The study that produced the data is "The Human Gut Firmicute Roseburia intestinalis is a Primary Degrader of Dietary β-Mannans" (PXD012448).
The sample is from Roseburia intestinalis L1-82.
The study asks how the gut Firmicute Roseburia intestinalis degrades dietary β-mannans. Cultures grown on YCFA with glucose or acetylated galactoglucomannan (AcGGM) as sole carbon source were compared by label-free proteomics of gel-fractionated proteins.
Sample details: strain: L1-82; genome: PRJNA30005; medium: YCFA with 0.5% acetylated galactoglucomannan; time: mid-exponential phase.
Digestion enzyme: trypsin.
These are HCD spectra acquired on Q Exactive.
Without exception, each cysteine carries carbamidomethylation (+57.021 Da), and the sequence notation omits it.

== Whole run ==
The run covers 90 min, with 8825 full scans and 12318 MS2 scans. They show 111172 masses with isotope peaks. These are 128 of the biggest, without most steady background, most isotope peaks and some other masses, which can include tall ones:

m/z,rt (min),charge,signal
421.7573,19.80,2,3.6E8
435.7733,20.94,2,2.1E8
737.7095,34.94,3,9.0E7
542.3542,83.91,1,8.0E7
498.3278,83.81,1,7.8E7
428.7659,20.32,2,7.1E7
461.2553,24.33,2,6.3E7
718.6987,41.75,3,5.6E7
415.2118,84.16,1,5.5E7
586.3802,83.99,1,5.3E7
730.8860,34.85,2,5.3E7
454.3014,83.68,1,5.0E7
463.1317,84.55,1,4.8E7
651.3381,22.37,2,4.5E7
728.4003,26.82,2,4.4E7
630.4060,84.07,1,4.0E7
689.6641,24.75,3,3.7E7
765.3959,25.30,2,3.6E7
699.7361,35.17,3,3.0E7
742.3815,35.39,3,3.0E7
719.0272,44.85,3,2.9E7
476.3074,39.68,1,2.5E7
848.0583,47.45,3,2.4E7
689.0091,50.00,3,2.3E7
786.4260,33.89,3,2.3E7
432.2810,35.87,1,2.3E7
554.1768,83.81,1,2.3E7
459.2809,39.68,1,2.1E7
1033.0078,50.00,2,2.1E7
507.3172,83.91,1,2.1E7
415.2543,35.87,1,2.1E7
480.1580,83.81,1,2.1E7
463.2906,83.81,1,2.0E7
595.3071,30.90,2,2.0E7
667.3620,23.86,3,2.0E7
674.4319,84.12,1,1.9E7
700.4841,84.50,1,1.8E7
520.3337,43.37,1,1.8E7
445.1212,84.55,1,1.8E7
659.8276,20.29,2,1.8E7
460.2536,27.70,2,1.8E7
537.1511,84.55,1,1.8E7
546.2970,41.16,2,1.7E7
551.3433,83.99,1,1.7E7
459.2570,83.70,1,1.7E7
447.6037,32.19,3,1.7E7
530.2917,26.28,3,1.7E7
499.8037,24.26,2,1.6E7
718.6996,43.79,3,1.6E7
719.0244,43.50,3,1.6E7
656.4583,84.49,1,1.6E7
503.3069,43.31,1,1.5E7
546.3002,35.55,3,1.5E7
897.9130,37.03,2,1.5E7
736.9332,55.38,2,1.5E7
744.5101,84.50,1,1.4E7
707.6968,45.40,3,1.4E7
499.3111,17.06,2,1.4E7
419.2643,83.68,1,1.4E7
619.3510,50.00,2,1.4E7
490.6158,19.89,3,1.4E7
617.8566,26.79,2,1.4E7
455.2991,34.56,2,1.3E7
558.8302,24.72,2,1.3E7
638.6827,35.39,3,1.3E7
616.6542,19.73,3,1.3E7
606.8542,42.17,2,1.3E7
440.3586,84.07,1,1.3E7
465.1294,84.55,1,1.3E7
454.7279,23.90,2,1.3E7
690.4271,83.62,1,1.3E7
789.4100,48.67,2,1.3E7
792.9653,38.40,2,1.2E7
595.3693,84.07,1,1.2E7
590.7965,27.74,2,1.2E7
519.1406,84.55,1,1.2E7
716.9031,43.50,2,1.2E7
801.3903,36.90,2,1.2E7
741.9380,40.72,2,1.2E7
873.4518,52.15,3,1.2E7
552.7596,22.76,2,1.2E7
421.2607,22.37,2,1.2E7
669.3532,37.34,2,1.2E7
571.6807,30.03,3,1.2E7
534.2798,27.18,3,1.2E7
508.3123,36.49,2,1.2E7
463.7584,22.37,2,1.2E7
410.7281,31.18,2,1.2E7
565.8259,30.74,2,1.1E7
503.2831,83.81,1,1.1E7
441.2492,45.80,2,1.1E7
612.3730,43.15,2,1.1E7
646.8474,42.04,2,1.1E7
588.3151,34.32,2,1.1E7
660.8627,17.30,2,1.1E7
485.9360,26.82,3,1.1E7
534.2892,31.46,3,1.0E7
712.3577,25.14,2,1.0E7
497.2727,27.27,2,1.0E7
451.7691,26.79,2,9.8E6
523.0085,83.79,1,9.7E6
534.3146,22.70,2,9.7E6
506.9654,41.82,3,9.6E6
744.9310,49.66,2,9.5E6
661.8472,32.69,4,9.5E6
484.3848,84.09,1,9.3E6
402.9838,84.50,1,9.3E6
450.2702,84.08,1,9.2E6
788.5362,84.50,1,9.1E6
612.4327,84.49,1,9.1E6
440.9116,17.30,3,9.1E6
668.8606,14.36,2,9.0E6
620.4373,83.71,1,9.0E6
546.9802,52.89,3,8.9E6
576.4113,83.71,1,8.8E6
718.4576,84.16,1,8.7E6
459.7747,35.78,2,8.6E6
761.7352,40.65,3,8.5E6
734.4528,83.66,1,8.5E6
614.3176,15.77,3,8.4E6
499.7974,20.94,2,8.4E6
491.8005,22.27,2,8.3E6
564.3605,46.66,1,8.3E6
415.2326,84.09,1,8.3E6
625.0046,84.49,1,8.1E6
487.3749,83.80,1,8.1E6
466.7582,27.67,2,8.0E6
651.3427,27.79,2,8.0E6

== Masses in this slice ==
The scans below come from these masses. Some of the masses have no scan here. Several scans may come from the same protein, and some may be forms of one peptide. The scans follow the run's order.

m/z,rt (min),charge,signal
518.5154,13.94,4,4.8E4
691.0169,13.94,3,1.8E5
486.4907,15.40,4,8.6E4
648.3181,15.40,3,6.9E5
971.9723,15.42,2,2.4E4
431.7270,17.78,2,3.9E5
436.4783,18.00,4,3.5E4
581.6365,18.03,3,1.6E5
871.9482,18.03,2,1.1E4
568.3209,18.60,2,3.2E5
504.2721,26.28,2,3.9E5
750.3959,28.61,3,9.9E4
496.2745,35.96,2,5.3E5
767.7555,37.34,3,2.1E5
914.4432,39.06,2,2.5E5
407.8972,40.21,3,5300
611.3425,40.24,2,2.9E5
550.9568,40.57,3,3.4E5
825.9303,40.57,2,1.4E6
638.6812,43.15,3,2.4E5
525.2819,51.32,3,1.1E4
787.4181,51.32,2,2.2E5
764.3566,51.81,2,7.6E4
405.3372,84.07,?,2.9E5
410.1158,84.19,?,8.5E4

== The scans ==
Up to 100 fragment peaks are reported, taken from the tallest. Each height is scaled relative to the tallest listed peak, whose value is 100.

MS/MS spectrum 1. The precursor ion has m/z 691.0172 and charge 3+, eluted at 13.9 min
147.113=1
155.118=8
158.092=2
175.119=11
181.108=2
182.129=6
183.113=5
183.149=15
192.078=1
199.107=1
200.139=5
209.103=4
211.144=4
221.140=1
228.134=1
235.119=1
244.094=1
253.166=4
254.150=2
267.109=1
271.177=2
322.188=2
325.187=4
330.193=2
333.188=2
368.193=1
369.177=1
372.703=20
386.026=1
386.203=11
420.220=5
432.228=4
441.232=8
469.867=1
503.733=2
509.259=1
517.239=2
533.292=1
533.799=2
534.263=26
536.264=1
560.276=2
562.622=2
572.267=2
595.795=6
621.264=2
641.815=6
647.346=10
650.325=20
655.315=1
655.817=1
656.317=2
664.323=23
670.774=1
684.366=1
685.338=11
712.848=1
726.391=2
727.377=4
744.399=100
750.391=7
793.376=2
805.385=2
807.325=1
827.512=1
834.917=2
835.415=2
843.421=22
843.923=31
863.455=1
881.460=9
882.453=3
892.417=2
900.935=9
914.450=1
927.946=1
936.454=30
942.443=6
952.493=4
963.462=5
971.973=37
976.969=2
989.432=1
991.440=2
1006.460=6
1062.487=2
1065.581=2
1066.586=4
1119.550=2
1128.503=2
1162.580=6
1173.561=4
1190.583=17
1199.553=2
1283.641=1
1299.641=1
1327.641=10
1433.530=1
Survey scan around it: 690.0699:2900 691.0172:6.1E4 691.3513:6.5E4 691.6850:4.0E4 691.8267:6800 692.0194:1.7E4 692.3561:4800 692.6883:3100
Peptide: KAADGEYRDIAHPINSGTR - firm, 99%
From: Putative septation protein SpoVG (spoVG_5, C7G8C5)
Explained peaks: y7 = 744.40, y18++ = 971.97, y15++ iso1 = 843.92, y17++ = 936.45, y5 = 534.26, b12++ = 664.32, y15++ = 843.42, y7++ = 372.70, b11 = 1190.58, internal-PI-CO = 183.15, p-NH3+++ = 685.34, b4 = 386.20, y1 = 175.12, b12 = 1327.64, y6 = 647.35, y16++ = 900.94, y8 = 881.46, y8++ = 441.23, y13++ = 750.39, b11++ = 595.80, b2-H2O = 182.13, b9 = 1006.46, a11 = 1162.58, b2 = 200.14, b2-NH3 = 183.11, y4 = 420.22, y18-NH3++ = 963.46, y9 = 952.49, y8-H2O++ = 432.23, b3-H2O = 253.17, internal-PIN = 325.19, internal-AH = 209.10, b11-NH3 = 1173.56, internal-PI = 211.14, y7-NH3 = 727.38, b3-NH3 = 254.15, b6 = 572.27, b3 = 271.18, b9++ = 503.73, y5-NH3 = 517.24, b10 = 1119.55, y7-H2O = 726.39, y10 = 1065.58, b10++ = 560.28, y3 = 333.19, y1-NH3 = 158.09, internal-AH-CO = 181.11, internal-IAH = 322.19, y16-NH3++ = 892.42, b12-H2O++ iso2 = 656.32, b4-NH3 = 369.18, y8-H2O = 863.46, b12-H2O++ iso1 = 655.82, y10++ = 533.29, y17-NH3++ = 927.95, b9-NH3 = 989.43, a12 = 1299.64, b12-H2O++ = 655.32, b4-H2O = 368.19, b13++ = 712.85, internal-HP = 235.12, internal-IN = 228.13, internal-ADG = 244.09

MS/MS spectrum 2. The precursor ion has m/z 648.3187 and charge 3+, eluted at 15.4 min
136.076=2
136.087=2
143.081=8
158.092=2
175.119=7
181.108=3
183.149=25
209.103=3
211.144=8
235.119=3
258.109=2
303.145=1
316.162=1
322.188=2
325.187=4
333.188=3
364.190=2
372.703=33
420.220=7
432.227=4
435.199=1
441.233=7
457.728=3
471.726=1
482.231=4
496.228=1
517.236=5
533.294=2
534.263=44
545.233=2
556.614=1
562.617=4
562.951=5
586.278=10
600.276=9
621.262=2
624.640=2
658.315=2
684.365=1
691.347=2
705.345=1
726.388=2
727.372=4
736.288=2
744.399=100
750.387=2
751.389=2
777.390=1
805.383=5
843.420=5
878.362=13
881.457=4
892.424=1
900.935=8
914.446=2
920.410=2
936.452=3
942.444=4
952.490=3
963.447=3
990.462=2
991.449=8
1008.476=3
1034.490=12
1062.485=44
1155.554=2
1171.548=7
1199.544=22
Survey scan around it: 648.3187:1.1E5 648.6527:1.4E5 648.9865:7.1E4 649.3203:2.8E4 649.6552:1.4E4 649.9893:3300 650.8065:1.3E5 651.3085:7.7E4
Against scan 1, the neutral mass is about 128.10 Da lighter. Recurring here: scan 1's y8, y8++, y9, y10++, y13++, y15++, y16++ and y17++. Shifted by that mass, divided by the ion's charge: that scan's b3 to 143.08 (b2 here), b4 to 258.11 (b3 here), b9 to 878.36 (b8 here), b10 to 991.45 (b9 here), b10++ to 496.23 (b9++ here).
Peptide: AADGEYRDIAHPINSGTR - firm, 99%
From: Putative septation protein SpoVG (spoVG_5, C7G8C5)
Explained peaks: y7 = 744.40, b10 = 1062.49, y5 = 534.26, y7++ = 372.70, internal-PI-CO = 183.15, b11 = 1199.54, b8 = 878.36, a10 = 1034.49, b11++ = 600.28, y16++ = 900.94, b9 = 991.45, internal-PI = 211.14, b2 = 143.08, a11 = 1171.55, y1 = 175.12, y4 = 420.22, y8++ = 441.23, y15+++ iso1 = 562.95, y15++ = 843.42, y5-NH3 = 517.24, y8 = 881.46, y8-H2O++ = 432.23, y7-NH3 = 727.37, internal-PIN = 325.19, y15+++ = 562.62, internal-HP = 235.12, y17++ = 936.45, y3 = 333.19, a9 = 963.45, internal-AH-CO = 181.11, internal-AH = 209.10, y9 = 952.49, y7-H2O = 726.39, y7-NH3++ = 364.19, y10++ = 533.29, y1-NH3 = 158.09, y13++ = 750.39, internal-IAH = 322.19, imm(Y) = 136.08, b3 = 258.11, y17+++ = 624.64, b13++ = 705.35, y16-NH3++ = 892.42, internal-YRD = 435.20, y3-NH3 = 316.16, b9++ = 496.23

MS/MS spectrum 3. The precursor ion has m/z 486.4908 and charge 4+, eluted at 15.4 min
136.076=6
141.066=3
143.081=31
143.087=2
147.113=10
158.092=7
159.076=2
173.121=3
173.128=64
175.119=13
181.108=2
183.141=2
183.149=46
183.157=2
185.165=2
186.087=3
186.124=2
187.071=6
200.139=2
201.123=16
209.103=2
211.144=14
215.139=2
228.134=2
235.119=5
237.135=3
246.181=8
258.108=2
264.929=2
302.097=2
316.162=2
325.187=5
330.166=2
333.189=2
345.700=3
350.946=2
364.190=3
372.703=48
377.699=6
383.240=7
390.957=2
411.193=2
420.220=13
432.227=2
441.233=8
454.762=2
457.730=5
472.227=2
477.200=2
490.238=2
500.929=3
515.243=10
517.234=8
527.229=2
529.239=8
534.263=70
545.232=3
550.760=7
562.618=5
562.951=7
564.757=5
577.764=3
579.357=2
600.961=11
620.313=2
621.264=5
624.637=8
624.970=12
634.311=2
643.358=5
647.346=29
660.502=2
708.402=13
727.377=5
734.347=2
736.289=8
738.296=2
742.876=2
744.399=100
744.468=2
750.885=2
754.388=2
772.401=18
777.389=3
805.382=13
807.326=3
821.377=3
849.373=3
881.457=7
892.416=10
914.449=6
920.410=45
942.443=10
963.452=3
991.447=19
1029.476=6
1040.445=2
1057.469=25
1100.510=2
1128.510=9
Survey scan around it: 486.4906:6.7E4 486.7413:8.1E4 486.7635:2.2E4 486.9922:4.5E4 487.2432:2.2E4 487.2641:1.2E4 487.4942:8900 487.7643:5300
Same neutral mass as scan 2, in a different charge state and at about the same time. The peaks in common include that scan's y4, y5, y7, y7++, y8, y8++, y15+++ and y17+++.
Peptide: AADGEYRDIAHPINSGTR - firm, 99%
From: Putative septation protein SpoVG (spoVG_5, C7G8C5)
Explained peaks: y7 = 744.40, y5 = 534.26, y7++ = 372.70, internal-PI-CO = 183.15, b2 = 143.08, y6 = 647.35, b9 = 991.45, internal-PI = 211.14, y1 = 175.12, y4 = 420.22, y17+++ iso1 = 624.97, y16+++ = 600.96, y16-NH3++ = 892.42, y5-NH3 = 517.23, y8++ = 441.23, y17+++ = 624.64, y15+++ iso1 = 562.95, y1-NH3 = 158.09, y8 = 881.46, imm(Y) = 136.08, internal-AD = 187.07, internal-PIN = 325.19, y7-NH3 = 727.38, y15+++ = 562.62, internal-HP = 235.12, internal-GT-H2O = 141.07, a9 = 963.45, y7-NH3++ = 364.19, internal-AH-CO = 181.11, y8-H2O++ = 432.23, y3 = 333.19, internal-AH = 209.10, internal-GT = 159.08, internal-IN = 228.13, internal-IN-CO = 200.14, b3 = 258.11, internal-DGE = 302.10, y3-NH3 = 316.16

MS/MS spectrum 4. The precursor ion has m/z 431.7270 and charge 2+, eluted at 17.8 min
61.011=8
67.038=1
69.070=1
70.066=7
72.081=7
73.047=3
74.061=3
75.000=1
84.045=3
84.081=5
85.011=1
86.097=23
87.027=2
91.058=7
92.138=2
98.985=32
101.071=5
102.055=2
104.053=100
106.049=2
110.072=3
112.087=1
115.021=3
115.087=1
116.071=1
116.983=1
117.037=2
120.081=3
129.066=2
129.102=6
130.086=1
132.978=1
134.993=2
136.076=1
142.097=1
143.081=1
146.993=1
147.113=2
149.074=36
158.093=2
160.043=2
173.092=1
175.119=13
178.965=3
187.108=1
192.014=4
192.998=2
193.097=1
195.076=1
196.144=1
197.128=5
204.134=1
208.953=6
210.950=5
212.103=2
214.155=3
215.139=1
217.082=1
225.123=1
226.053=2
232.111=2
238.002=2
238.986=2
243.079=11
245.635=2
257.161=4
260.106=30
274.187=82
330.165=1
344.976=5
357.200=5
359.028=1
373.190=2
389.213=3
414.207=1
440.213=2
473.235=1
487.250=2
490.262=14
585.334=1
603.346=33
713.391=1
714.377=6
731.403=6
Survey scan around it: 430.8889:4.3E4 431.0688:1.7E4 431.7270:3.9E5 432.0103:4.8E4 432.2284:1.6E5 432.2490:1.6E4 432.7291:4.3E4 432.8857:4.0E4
Peptide: MQITDVR - firm, 99%
From: Putative septation protein SpoVG (spoVG_5, C7G8C5)
Explained peaks: imm(M) = 104.05, y2 = 274.19, y5 = 603.35, b2 = 260.11, imm(L/I) = 86.10, y4 = 490.26, y1 = 175.12, b2-NH3 = 243.08, imm(V) = 72.08, y6 = 731.40, y6-NH3 = 714.38, y6-H2O++ = 357.20, internal-IT-H2O = 197.13, imm(Q) = 101.07, y2-NH3 = 257.16, y3 = 389.21, imm(Q-NH3) = 84.05, imm(T) = 74.06, y1-NH3 = 158.09, a2 = 232.11, y4++ = 245.64, b3 = 373.19, y5-H2O = 585.33, internal-ITD = 330.17, y4-NH3 = 473.24, imm(R-NH3) = 112.09, internal-IT = 215.14, y6-H2O = 713.39, internal-TD = 217.08

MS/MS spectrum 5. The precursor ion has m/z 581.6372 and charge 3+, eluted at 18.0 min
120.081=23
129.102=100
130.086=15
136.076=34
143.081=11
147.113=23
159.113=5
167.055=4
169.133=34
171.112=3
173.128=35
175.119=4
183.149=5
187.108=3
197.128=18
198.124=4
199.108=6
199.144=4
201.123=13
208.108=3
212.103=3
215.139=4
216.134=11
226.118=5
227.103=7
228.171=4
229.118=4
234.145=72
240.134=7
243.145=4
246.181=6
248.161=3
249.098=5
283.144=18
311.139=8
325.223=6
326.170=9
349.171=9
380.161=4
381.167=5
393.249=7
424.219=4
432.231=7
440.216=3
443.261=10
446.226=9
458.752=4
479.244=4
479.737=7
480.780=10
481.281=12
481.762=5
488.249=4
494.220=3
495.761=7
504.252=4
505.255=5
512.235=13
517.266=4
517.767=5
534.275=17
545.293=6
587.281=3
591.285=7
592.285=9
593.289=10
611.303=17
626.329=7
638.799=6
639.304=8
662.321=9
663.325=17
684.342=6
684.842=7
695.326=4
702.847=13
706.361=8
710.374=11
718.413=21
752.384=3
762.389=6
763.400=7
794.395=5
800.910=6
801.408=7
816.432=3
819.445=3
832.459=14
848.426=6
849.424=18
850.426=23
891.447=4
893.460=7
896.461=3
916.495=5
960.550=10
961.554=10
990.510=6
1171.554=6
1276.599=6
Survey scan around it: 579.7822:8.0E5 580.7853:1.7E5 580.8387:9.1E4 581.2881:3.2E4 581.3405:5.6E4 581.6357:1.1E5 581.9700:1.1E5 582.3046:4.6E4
Peptide: AAPVKWDQHVVYDSK - firm, 99%
From: Arginine biosynthesis bifunctional protein ArgJ (argJ, C7GEI1)
Explained peaks: y1-H2O = 129.10, y2 = 234.15, imm(Y) = 136.08, y1 = 147.11, y5 = 611.30, y13+++ = 534.28, y1-NH3 = 130.09, y11++ = 702.85, y4 = 512.24, y2-H2O = 216.13, b2 = 143.08, y6 = 710.37, y5-H2O = 593.29, y3 = 349.17, y10++ iso1 = 639.30, internal-PVKWD = 626.33, y8-NH3++ = 479.74, y13++ iso1 = 801.41, b3 = 240.13, y10 = 1276.60, internal-PVK = 325.22, y10++ = 638.80, y13++ = 800.91, b9++ iso1 = 517.77, y8-H2O++ = 479.24, b9++ = 517.27, y8++ = 488.25, y7++ = 424.22, y12++ = 752.38, y4-H2O = 494.22, b8 = 896.46

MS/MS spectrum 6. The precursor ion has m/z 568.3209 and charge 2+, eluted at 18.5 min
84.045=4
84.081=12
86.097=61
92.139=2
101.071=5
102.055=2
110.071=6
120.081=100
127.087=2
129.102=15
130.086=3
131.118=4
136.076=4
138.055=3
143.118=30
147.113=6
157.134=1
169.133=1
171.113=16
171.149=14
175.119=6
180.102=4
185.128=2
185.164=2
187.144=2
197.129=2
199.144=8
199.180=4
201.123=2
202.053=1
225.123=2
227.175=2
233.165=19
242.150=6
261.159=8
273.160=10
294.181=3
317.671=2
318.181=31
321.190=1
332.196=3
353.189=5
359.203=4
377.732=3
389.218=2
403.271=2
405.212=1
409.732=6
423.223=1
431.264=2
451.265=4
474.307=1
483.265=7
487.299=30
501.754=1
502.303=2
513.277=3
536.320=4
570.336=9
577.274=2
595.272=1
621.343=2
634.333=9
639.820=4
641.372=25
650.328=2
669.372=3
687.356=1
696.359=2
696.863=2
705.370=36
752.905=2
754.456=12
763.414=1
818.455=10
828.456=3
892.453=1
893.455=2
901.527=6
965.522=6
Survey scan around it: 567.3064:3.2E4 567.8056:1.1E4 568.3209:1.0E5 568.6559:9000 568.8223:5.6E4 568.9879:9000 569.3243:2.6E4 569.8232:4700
Peptide: GLFIAM[Oxidation]PSRK - firm, 99%
From: Putative septation protein SpoVG (spoVG_5, C7G8C5)
Explained peaks: imm(F) = 120.08, imm(L/I) = 86.10, y6 = 705.37, b3 = 318.18, a2 = 143.12, y4 = 487.30, y6-CH4SO = 641.37, internal-LF-CO = 233.17, b2 = 171.11, y1-H2O = 129.10, imm(K-NH3) = 84.08, y7-CH4SO = 754.46, y7 = 818.46, y5-CH4SO = 570.34, y5 = 634.33, internal-LF = 261.16, y8++ = 483.27, y8-CH4SO = 901.53, y7++ = 409.73, y1 = 147.11, y8 = 965.52, y6++ = 353.19, y8-CH4SO++ = 451.27, p-CH4SO++ = 536.32, internal-FIA = 332.20, y1-NH3 = 130.09, y7-CH4SO++ = 377.73, a4 = 403.27, y5++ = 317.67, b5 = 502.30, internal-IA = 185.13, b4 = 431.26, y6-CH4SO++ = 321.19, internal-IA-CO = 157.13, a5 = 474.31, y6-H2O = 687.36

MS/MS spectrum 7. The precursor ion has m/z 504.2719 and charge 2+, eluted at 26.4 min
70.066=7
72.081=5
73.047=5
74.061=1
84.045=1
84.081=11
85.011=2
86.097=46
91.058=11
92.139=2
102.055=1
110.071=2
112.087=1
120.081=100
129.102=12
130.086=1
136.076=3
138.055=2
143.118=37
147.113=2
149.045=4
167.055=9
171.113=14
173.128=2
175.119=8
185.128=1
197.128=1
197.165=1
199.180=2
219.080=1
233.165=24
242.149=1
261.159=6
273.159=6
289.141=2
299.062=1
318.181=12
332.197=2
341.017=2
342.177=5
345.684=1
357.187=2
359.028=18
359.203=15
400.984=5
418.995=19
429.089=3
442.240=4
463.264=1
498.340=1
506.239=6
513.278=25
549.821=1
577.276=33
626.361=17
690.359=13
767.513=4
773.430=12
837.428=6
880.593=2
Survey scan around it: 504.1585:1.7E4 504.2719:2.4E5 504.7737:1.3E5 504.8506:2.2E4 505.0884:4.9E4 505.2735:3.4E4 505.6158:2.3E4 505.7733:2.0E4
Relative to scan 6, the neutral mass is about 128.10 Da lighter. The peaks in common include scan 6's b2 and b3. Shifted by that mass, divided by the ion's charge: that scan's y4 to 359.20 (y3 here), y5 to 506.24 (y4 here), y6 to 577.28 (y5 here), y6++ to 289.14 (y5++ here), y7 to 690.36 (y6 here).
Peptide: GLFIAM[Oxidation]PSR - firm, 99%
From: Putative septation protein SpoVG (spoVG_5, C7G8C5)
Explained peaks: imm(F) = 120.08, imm(L/I) = 86.10, a2 = 143.12, y5 = 577.28, y5-CH4SO = 513.28, internal-LF-CO = 233.17, y6-CH4SO = 626.36, y3 = 359.20, b2 = 171.11, y6 = 690.36, b3 = 318.18, y7-CH4SO = 773.43, y1 = 175.12, imm(P) = 70.07, y4 = 506.24, y7 = 837.43, internal-LF = 261.16, y3-NH3 = 342.18, y4-CH4SO = 442.24, internal-FIA = 332.20, y5++ = 289.14, internal-AM[Oxidation] = 219.08, imm(R-NH3) = 112.09, y6++ = 345.68, internal-IA = 185.13

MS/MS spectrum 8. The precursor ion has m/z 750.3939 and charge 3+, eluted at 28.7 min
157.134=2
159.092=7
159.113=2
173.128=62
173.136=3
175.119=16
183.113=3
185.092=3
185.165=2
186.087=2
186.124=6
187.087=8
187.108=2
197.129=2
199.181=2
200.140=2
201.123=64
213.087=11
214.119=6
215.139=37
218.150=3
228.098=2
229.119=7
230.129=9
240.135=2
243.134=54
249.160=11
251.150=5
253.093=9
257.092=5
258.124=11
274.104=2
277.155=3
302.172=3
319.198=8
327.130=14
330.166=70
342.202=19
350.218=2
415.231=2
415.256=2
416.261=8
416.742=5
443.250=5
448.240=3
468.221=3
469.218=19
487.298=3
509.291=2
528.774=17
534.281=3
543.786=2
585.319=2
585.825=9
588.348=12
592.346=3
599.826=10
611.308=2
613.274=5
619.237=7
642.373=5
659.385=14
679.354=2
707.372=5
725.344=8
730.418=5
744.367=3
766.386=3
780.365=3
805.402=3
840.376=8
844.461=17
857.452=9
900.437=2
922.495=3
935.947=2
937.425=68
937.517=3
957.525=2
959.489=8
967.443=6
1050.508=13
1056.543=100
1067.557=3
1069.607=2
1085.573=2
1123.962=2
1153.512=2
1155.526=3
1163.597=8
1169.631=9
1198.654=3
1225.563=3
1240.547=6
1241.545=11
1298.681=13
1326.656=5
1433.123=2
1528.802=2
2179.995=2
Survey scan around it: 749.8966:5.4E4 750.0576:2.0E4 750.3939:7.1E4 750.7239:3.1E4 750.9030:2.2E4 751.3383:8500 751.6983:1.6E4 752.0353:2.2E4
Peptide: IEVIHDSKYLLPDNYETAK with an M+1 precursor - firm, 99%
From: thiazole synthase (thiG, C7GCF1)
Explained peaks: y8 = 937.43, y2-NH3 = 201.12, b2 = 243.13, a2 = 215.14, b3 = 342.20, y8++ = 469.22, internal-PDN = 327.13, y9 = 1050.51, b10++ = 599.83, y6 = 725.34, y7 = 840.38, y10 = 1163.60, y3 = 319.20, internal-PDNYE = 619.24, b6 = 707.37, y11 = 1326.66, y2 = 218.15, b10 = 1198.65, b8 = 922.50, internal-HDSK = 468.22, b9-H2O = 1067.56, b5 = 592.35, y3-NH3 = 302.17, b9-H2O++ = 534.28, y4 = 448.24, y2-H2O = 200.14, b9 = 1085.57, y5 = 611.31, internal-VIH = 350.22

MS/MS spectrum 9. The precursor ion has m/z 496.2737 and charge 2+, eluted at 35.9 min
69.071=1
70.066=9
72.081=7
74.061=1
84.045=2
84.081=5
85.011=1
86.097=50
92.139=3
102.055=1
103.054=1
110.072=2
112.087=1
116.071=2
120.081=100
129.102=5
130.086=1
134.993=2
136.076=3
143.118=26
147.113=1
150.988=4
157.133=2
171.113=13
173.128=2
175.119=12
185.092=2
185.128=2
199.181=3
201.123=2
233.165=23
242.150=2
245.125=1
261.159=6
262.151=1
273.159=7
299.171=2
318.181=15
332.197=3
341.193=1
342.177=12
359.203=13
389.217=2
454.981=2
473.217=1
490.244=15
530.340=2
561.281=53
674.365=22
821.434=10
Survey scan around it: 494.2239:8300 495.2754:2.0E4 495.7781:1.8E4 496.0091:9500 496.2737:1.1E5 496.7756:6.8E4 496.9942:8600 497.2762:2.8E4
Against scan 7, this peptide measures about 16.00 Da lighter. Shared peaks include that scan's b2, b3, y1 and y3. Moved by the same mass: that scan's y4 to 490.24, y5 to 561.28, y6 to 674.37, y7 to 821.43.
Peptide: GLFIAMPSR - firm, 99%
From: Putative septation protein SpoVG (spoVG_5, C7G8C5)
Explained peaks: imm(F) = 120.08, y5 = 561.28, imm(L/I) = 86.10, a2 = 143.12, internal-LF-CO = 233.17, y6 = 674.37, y4 = 490.24, b3 = 318.18, b2 = 171.11, y3 = 359.20, y1 = 175.12, y3-NH3 = 342.18, y7 = 821.43, imm(P) = 70.07, internal-LF = 261.16, internal-FIA = 332.20, internal-IA = 185.13, internal-IA-CO = 157.13, internal-PS = 185.09, y4-NH3 = 473.22, y2-NH3 = 245.13, imm(R-NH3) = 112.09, y2 = 262.15, y3-H2O = 341.19

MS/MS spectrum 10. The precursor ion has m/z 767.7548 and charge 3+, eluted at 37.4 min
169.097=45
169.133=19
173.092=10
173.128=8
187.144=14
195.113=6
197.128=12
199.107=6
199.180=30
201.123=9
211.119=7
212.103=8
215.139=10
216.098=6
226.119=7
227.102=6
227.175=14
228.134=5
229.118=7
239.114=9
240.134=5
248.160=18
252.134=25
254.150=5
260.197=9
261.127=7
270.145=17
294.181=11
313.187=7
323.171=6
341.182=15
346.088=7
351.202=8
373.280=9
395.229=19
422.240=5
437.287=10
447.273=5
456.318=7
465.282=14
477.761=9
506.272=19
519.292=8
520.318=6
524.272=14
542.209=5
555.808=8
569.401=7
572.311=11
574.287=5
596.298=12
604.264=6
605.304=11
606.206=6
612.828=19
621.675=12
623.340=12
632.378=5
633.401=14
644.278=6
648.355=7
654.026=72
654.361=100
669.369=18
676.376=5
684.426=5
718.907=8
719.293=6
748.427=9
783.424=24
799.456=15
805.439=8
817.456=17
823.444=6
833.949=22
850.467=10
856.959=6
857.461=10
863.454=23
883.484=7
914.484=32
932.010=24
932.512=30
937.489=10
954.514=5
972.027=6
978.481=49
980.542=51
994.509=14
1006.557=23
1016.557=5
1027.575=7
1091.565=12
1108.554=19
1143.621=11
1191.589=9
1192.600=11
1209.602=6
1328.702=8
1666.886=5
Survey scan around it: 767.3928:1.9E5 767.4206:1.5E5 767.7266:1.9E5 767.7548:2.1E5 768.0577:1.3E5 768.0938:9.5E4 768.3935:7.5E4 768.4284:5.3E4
Peptide: no peptide assigned
Some peaks fit a peptide that may have been co-isolated: IITHPNFNGNTLDNDIM[Oxidation]LIK (3+), giving b2 = 227.18, y2 = 260.20, y3 = 373.28, b4 = 465.28, y4 = 520.32, y5 = 633.40, b6 = 676.38, y6 = 748.43, b7 = 823.44, b8 = 937.49, b9 = 994.51, b10 = 1108.55, b11 = 1209.60

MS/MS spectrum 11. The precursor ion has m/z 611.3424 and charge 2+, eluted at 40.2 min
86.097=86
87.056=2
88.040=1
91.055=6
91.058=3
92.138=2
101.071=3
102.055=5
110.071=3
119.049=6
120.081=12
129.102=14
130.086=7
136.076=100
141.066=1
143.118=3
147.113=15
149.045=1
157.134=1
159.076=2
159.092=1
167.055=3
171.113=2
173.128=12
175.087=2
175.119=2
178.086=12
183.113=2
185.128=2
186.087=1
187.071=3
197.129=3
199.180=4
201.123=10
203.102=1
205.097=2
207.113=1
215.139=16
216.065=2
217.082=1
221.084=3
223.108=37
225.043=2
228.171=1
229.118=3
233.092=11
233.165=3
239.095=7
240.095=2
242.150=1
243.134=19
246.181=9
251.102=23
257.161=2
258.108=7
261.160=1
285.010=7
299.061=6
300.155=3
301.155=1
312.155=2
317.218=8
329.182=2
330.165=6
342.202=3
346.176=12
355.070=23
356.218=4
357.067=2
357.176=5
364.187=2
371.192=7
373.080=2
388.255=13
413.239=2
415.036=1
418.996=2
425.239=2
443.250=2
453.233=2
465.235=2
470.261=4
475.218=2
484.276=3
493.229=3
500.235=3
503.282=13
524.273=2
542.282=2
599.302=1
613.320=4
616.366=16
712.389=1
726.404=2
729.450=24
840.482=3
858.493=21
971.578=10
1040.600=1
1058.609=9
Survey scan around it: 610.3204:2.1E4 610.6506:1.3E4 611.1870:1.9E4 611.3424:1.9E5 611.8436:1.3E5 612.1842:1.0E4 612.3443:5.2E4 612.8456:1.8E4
Peptide: YSLELIDAAVK - firm, 99%
From: thiazole synthase (thiG, C7GCF1)
Explained peaks: imm(Y) = 136.08, imm(L/I) = 86.10, a2 = 223.11, y7 = 729.45, b2 = 251.10, y8 = 858.49, internal-LE = 243.13, y6 = 616.37, internal-LE-CO = 215.14, y1 = 147.11, y1-H2O = 129.10, y4 = 388.26, y5 = 503.28, internal-SL-CO = 173.13, b3-H2O = 346.18, b2-H2O = 233.09, y9 = 971.58, internal-SL = 201.12, y10 = 1058.61, y2 = 246.18, y3 = 317.22, internal-IDAA = 371.19, y1-NH3 = 130.09, internal-DAA = 258.11, internal-SLE = 330.17, imm(E) = 102.06, internal-DAAV = 357.18, internal-LEL = 356.22, internal-IDA = 300.16, y8-H2O = 840.48, b4 = 493.23, internal-ID = 229.12, internal-LID = 342.20, internal-DA = 187.07, internal-AV-CO = 143.12, b3 = 364.19, b4-H2O = 475.22, internal-LIDA = 413.24, internal-AV = 171.11, internal-SLE-H2O = 312.16, internal-SLEL = 443.25, internal-DA-CO = 159.08, a4 = 465.24, internal-SL-H2O = 183.11, y2-H2O = 228.17, imm(D) = 88.04, internal-AAV = 242.15, y10-H2O = 1040.60

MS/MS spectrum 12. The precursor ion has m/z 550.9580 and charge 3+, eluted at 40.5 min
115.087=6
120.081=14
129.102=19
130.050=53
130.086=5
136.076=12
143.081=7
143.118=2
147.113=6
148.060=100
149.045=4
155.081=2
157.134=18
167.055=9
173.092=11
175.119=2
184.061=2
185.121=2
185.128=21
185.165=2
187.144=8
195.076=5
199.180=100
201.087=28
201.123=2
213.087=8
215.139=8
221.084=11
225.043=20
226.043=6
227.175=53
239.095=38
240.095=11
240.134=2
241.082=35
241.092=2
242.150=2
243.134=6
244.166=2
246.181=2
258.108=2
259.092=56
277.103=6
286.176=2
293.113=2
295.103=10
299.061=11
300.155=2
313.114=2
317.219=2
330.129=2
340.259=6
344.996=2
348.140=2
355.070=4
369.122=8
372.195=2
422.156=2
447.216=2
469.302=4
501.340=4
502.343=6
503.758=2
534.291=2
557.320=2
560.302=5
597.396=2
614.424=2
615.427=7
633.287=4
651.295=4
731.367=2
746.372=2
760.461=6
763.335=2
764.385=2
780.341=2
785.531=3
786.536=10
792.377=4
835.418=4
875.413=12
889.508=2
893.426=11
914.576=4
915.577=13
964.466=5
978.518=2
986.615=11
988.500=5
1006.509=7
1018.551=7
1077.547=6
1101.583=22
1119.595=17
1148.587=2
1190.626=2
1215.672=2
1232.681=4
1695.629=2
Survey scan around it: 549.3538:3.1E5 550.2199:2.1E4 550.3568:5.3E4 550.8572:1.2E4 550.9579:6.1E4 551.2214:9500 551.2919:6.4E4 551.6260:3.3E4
Peptide: LILEKYEETLAAEE - firm, 99%
From: Putative septation protein SpoVG (spoVG_5, C7G8C5)
Explained peaks: y1 = 148.06, a2 = 199.18, y2-H2O = 259.09, b2 = 227.18, y1-H2O = 130.05, internal-AE = 201.09, b9-H2O = 1101.58, internal-LA = 185.13, internal-LA-CO = 157.13, b9 = 1119.60, imm(Y) = 136.08, internal-AE-CO = 173.09, internal-TL-CO = 187.14, internal-TL = 215.14, b8 = 1018.55, internal-AA = 143.08, internal-LE = 243.13, b6 = 760.46, b3 = 340.26, y2 = 277.10, internal-AA-CO = 115.09, b9++ = 560.30, b4 = 469.30, b10 = 1232.68, internal-TLA = 286.18, internal-LEKY = 534.29, y3-H2O = 330.13, internal-YEE = 422.16, b5 = 597.40, b7 = 889.51, internal-YE = 293.11, y3 = 348.14

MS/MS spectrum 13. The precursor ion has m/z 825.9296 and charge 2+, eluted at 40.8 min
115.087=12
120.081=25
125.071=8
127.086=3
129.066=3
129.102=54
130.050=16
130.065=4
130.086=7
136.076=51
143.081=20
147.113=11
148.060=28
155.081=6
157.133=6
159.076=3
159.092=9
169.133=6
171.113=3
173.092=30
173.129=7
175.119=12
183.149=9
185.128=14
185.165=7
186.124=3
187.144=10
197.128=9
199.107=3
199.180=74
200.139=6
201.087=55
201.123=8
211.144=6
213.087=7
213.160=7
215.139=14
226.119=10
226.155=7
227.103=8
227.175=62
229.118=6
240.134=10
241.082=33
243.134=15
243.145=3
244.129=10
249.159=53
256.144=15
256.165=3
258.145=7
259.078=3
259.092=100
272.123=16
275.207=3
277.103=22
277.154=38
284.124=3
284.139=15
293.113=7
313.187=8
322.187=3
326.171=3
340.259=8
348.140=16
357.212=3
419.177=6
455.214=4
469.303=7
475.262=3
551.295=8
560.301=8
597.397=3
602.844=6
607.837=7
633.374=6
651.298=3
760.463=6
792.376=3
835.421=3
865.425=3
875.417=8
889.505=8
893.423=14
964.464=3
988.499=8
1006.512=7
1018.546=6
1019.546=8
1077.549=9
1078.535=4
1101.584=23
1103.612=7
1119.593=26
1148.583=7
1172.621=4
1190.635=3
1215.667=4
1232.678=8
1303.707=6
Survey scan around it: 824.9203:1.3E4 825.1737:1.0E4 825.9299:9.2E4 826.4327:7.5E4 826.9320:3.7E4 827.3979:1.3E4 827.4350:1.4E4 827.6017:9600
The same neutral mass as scan 12, at another charge and at about the same time. Recurring here: that scan's b7, b8, b9, b9++, b10, y1, y2 and y3.
Peptide: LILEKYEETLAAEE - firm, 99%
From: Putative septation protein SpoVG (spoVG_5, C7G8C5)
Explained peaks: y2-H2O = 259.09, a2 = 199.18, b2 = 227.18, imm(Y) = 136.08, y1 = 148.06, b9 = 1119.59, b9-H2O = 1101.58, y2 = 277.10, y1-H2O = 130.05, internal-AAE = 272.12, y3 = 348.14, b10 = 1232.68, b9++ = 560.30, b3 = 340.26, b8 iso1 = 1019.55, b9-H2O++ = 551.30, b7 = 889.51, b4 = 469.30, b10-H2O++ = 607.84, b8 = 1018.55, y4 = 419.18, b11 = 1303.71, b6 = 760.46, internal-LAA = 256.17, internal-TLAA = 357.21, b5 = 597.40

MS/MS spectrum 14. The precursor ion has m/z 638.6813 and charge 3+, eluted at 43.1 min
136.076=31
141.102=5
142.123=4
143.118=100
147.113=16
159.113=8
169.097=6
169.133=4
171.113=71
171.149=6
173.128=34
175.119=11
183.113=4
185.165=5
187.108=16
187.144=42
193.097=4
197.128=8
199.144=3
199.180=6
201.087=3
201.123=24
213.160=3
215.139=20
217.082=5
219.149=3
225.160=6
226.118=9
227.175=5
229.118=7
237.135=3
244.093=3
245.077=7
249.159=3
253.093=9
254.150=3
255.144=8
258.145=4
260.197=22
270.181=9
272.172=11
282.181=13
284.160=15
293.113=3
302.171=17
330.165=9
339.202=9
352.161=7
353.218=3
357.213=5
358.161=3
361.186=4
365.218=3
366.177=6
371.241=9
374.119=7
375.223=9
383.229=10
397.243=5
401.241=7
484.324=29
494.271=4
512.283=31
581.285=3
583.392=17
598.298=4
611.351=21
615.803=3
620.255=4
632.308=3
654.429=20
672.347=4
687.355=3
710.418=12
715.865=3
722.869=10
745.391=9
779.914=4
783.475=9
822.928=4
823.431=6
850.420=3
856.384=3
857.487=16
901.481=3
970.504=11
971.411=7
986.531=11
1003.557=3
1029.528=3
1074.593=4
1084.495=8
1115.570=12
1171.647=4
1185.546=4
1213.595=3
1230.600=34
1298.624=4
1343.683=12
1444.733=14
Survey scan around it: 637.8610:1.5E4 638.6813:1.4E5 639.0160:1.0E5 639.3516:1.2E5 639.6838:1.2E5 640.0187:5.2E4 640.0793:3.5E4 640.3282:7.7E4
Peptide: AVVSITIDEEFVVHDIK - firm, 99%
From: Putative septation protein SpoVG (spoVG_5, C7G8C5)
Explained peaks: a2 = 143.12, b2 = 171.11, internal-IT-CO = 187.14, y10 = 1230.60, internal-SI-CO = 173.13, y4 = 512.28, internal-SI = 201.12, y2 = 260.20, y5 = 611.35, internal-IT = 215.14, internal-SIT = 302.17, y7 = 857.49, y1 = 147.11, internal-VS = 187.11, internal-SIT-H2O = 284.16, y12 = 1444.73, y6 = 710.42, y9 = 1115.57, y11 = 1343.68, y8 = 986.53, y12++ = 722.87, internal-HD = 253.09, b4-H2O = 339.20, y3 = 375.22, b3 = 270.18, internal-TID = 330.17, internal-IT-H2O = 197.13, internal-VS-CO = 159.11, internal-VHD = 352.16, internal-DE = 245.08, internal-ID = 229.12, internal-DEE = 374.12, internal-VSIT = 401.24, internal-HDI = 366.18, y14++ iso1 = 823.43, internal-VV-CO = 171.15, internal-VS-H2O = 169.10, b4 = 357.21, internal-DE-CO = 217.08, y14++ = 822.93, y11++ = 672.35, y4-H2O = 494.27, internal-SI-H2O = 183.11, internal-VV = 199.14, y10++ = 615.80, internal-IDE = 358.16, internal-VH = 237.14
Another precursor seems to contribute: LGVSM[Oxidation]QLPAGYEAVIVPR (3+), giving y1 = 175.12, y2 = 272.17, y3 = 371.24, y4 = 484.32, y5 = 583.39, b6 = 632.31, y6 = 654.43, b7 = 745.39, y7 = 783.48, b10 = 970.50, y9 = 1003.56, y10 = 1074.59, y11 = 1171.65

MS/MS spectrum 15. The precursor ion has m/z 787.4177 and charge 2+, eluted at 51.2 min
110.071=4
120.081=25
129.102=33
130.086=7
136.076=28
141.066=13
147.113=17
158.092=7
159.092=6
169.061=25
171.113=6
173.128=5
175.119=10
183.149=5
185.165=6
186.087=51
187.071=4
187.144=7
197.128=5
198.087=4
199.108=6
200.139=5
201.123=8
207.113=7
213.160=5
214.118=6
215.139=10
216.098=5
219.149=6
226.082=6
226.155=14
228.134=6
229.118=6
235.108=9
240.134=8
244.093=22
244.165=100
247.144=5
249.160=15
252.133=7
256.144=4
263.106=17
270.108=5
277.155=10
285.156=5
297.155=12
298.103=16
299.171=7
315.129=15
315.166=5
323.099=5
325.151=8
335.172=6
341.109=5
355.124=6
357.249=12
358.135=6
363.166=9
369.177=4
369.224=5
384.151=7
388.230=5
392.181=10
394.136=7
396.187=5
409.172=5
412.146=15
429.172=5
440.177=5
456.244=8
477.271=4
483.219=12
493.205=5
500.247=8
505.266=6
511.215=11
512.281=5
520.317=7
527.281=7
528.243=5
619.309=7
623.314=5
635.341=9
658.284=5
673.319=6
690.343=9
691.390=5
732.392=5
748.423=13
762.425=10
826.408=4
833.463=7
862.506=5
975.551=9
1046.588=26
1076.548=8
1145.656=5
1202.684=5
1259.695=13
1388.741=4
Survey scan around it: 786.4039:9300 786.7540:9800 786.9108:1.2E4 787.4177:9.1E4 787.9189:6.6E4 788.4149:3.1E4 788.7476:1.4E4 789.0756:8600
Peptide: ANEGGVANILDYIPK - firm, 99%
From: thiazole synthase (thiG, C7GCF1)
Explained peaks: y2 = 244.17, b2 = 186.09, y1-H2O = 129.10, imm(Y) = 136.08, y9 = 1046.59, b2-NH3 = 169.06, internal-NE = 244.09, y1 = 147.11, b3-NH3 = 298.10, internal-YI-CO = 249.16, b3 = 315.13, b5-NH3 = 412.15, y2-H2O = 226.16, y6 = 748.42, y12 = 1259.70, y3 = 357.25, b6-NH3 = 511.22, internal-LDY = 392.18, internal-YI = 277.16, y8 = 975.55, y5 = 635.34, a6 = 500.25, internal-NILD = 456.24, internal-LD-CO = 201.12, y1-NH3 = 130.09, internal-ANI = 299.17, a2 = 158.09, y4 = 520.32, b4-NH3 = 355.12, internal-LD = 229.12, internal-GGV = 214.12, internal-VA = 171.11, internal-NE-H2O = 226.08, internal-NI = 228.13, internal-ILDY = 505.27, internal-NEGG = 358.14, b6 = 528.24, internal-NE-CO = 216.10, y10 = 1145.66, internal-VAN = 285.16, internal-NI-CO = 200.14, y11 = 1202.68, b5 = 429.17, internal-EG = 187.07, b9 = 826.41, y13 = 1388.74

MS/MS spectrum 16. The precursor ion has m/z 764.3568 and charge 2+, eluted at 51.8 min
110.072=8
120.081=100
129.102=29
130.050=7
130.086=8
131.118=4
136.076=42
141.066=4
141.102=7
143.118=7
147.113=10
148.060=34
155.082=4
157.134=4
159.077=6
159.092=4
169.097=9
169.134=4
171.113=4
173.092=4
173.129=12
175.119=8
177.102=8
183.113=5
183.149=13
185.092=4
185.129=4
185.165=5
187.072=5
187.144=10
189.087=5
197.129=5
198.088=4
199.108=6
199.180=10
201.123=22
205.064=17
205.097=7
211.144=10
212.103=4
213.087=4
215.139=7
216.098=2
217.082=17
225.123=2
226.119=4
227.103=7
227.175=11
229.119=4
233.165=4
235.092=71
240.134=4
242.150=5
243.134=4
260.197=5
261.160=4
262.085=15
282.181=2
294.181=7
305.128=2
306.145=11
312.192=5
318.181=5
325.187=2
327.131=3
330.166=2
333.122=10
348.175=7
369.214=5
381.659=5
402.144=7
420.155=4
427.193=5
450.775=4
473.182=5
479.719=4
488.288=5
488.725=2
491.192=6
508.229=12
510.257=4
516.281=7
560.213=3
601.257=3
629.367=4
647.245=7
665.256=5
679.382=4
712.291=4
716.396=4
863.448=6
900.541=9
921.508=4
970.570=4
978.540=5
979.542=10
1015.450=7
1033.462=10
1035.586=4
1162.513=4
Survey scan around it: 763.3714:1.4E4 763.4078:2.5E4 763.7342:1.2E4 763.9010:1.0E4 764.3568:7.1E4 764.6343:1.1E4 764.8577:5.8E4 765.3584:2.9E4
Peptide: M[Oxidation]GGASASSPLTGFLSE - firm, 99%
From: thiazole synthase (thiG, C7GCF1)
Explained peaks: imm(F) = 120.08, y2 = 235.09, y1 = 148.06, y2-H2O = 217.08, b2 = 205.06, b3 = 262.09, internal-TGF = 306.15, b4 = 333.12, b12 = 1033.46, b5-H2O = 402.14, y3 = 348.18, b12-H2O = 1015.45, internal-PLT-H2O = 294.18, b8-H2O = 647.25, y1-H2O = 130.05, internal-PLTGF = 516.28, b6 = 491.19, y8 = 863.45, internal-PLT = 312.19, internal-GFL = 318.18, b6-H2O = 473.18, b8 = 665.26, internal-PLTG = 369.21, b6-CH4SO = 427.19, b2-CH4SO = 141.07, b3-CH4SO = 198.09, b13-H2O = 1162.51, b5 = 420.16, internal-PLTGFL = 629.37, b8-CH4SO = 601.26, b7-H2O = 560.21, internal-GAS = 216.10, a4 = 305.13, y3-H2O = 330.17

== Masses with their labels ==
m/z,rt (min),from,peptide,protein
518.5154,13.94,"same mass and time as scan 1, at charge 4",KAADGEYRDIAHPINSGTR,Putative septation protein SpoVG (C7G8C5)
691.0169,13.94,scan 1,KAADGEYRDIAHPINSGTR,Putative septation protein SpoVG (C7G8C5)
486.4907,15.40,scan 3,AADGEYRDIAHPINSGTR,Putative septation protein SpoVG (C7G8C5)
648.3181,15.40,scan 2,AADGEYRDIAHPINSGTR,Putative septation protein SpoVG (C7G8C5)
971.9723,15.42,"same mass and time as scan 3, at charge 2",AADGEYRDIAHPINSGTR,Putative septation protein SpoVG (C7G8C5)
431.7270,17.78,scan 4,MQITDVR,Putative septation protein SpoVG (C7G8C5)
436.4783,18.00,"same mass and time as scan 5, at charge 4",AAPVKWDQHVVYDSK,argJ
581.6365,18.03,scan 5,AAPVKWDQHVVYDSK,argJ
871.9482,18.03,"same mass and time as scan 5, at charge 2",AAPVKWDQHVVYDSK,argJ
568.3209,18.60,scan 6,GLFIAM[Oxidation]PSRK,Putative septation protein SpoVG (C7G8C5)
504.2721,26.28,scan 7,GLFIAM[Oxidation]PSR,Putative septation protein SpoVG (C7G8C5)
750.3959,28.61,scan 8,IEVIHDSKYLLPDNYETAK with an M+1 precursor,thiG
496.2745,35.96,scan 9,GLFIAMPSR,Putative septation protein SpoVG (C7G8C5)
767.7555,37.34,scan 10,unknown,-
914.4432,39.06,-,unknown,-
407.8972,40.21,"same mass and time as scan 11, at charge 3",YSLELIDAAVK,thiG
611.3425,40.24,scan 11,YSLELIDAAVK,thiG
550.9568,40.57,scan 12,LILEKYEETLAAEE,Putative septation protein SpoVG (C7G8C5)
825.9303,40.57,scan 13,LILEKYEETLAAEE,Putative septation protein SpoVG (C7G8C5)
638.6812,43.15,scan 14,AVVSITIDEEFVVHDIK,Putative septation protein SpoVG (C7G8C5)
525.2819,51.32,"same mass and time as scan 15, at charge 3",ANEGGVANILDYIPK,thiG
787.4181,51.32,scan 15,ANEGGVANILDYIPK,thiG
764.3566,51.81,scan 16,M[Oxidation]GGASASSPLTGFLSE,thiG
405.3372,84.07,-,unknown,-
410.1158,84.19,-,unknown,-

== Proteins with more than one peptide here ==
- Scans 1, 2, 3, 4, 6, 7, 9, 12, 13 and 14: 7 peptides of Putative septation protein SpoVG (spoVG_5, C7G8C5). These scans cover residues 1-7, 19-35, 42-69 and 75-88 of its 88 residues.
- Scans 8, 11, 15 and 16: 4 peptides of thiazole synthase (thiG, C7GCF1). These scans cover residues 27-37, 51-65, 100-118 and 244-259 of its 259 residues.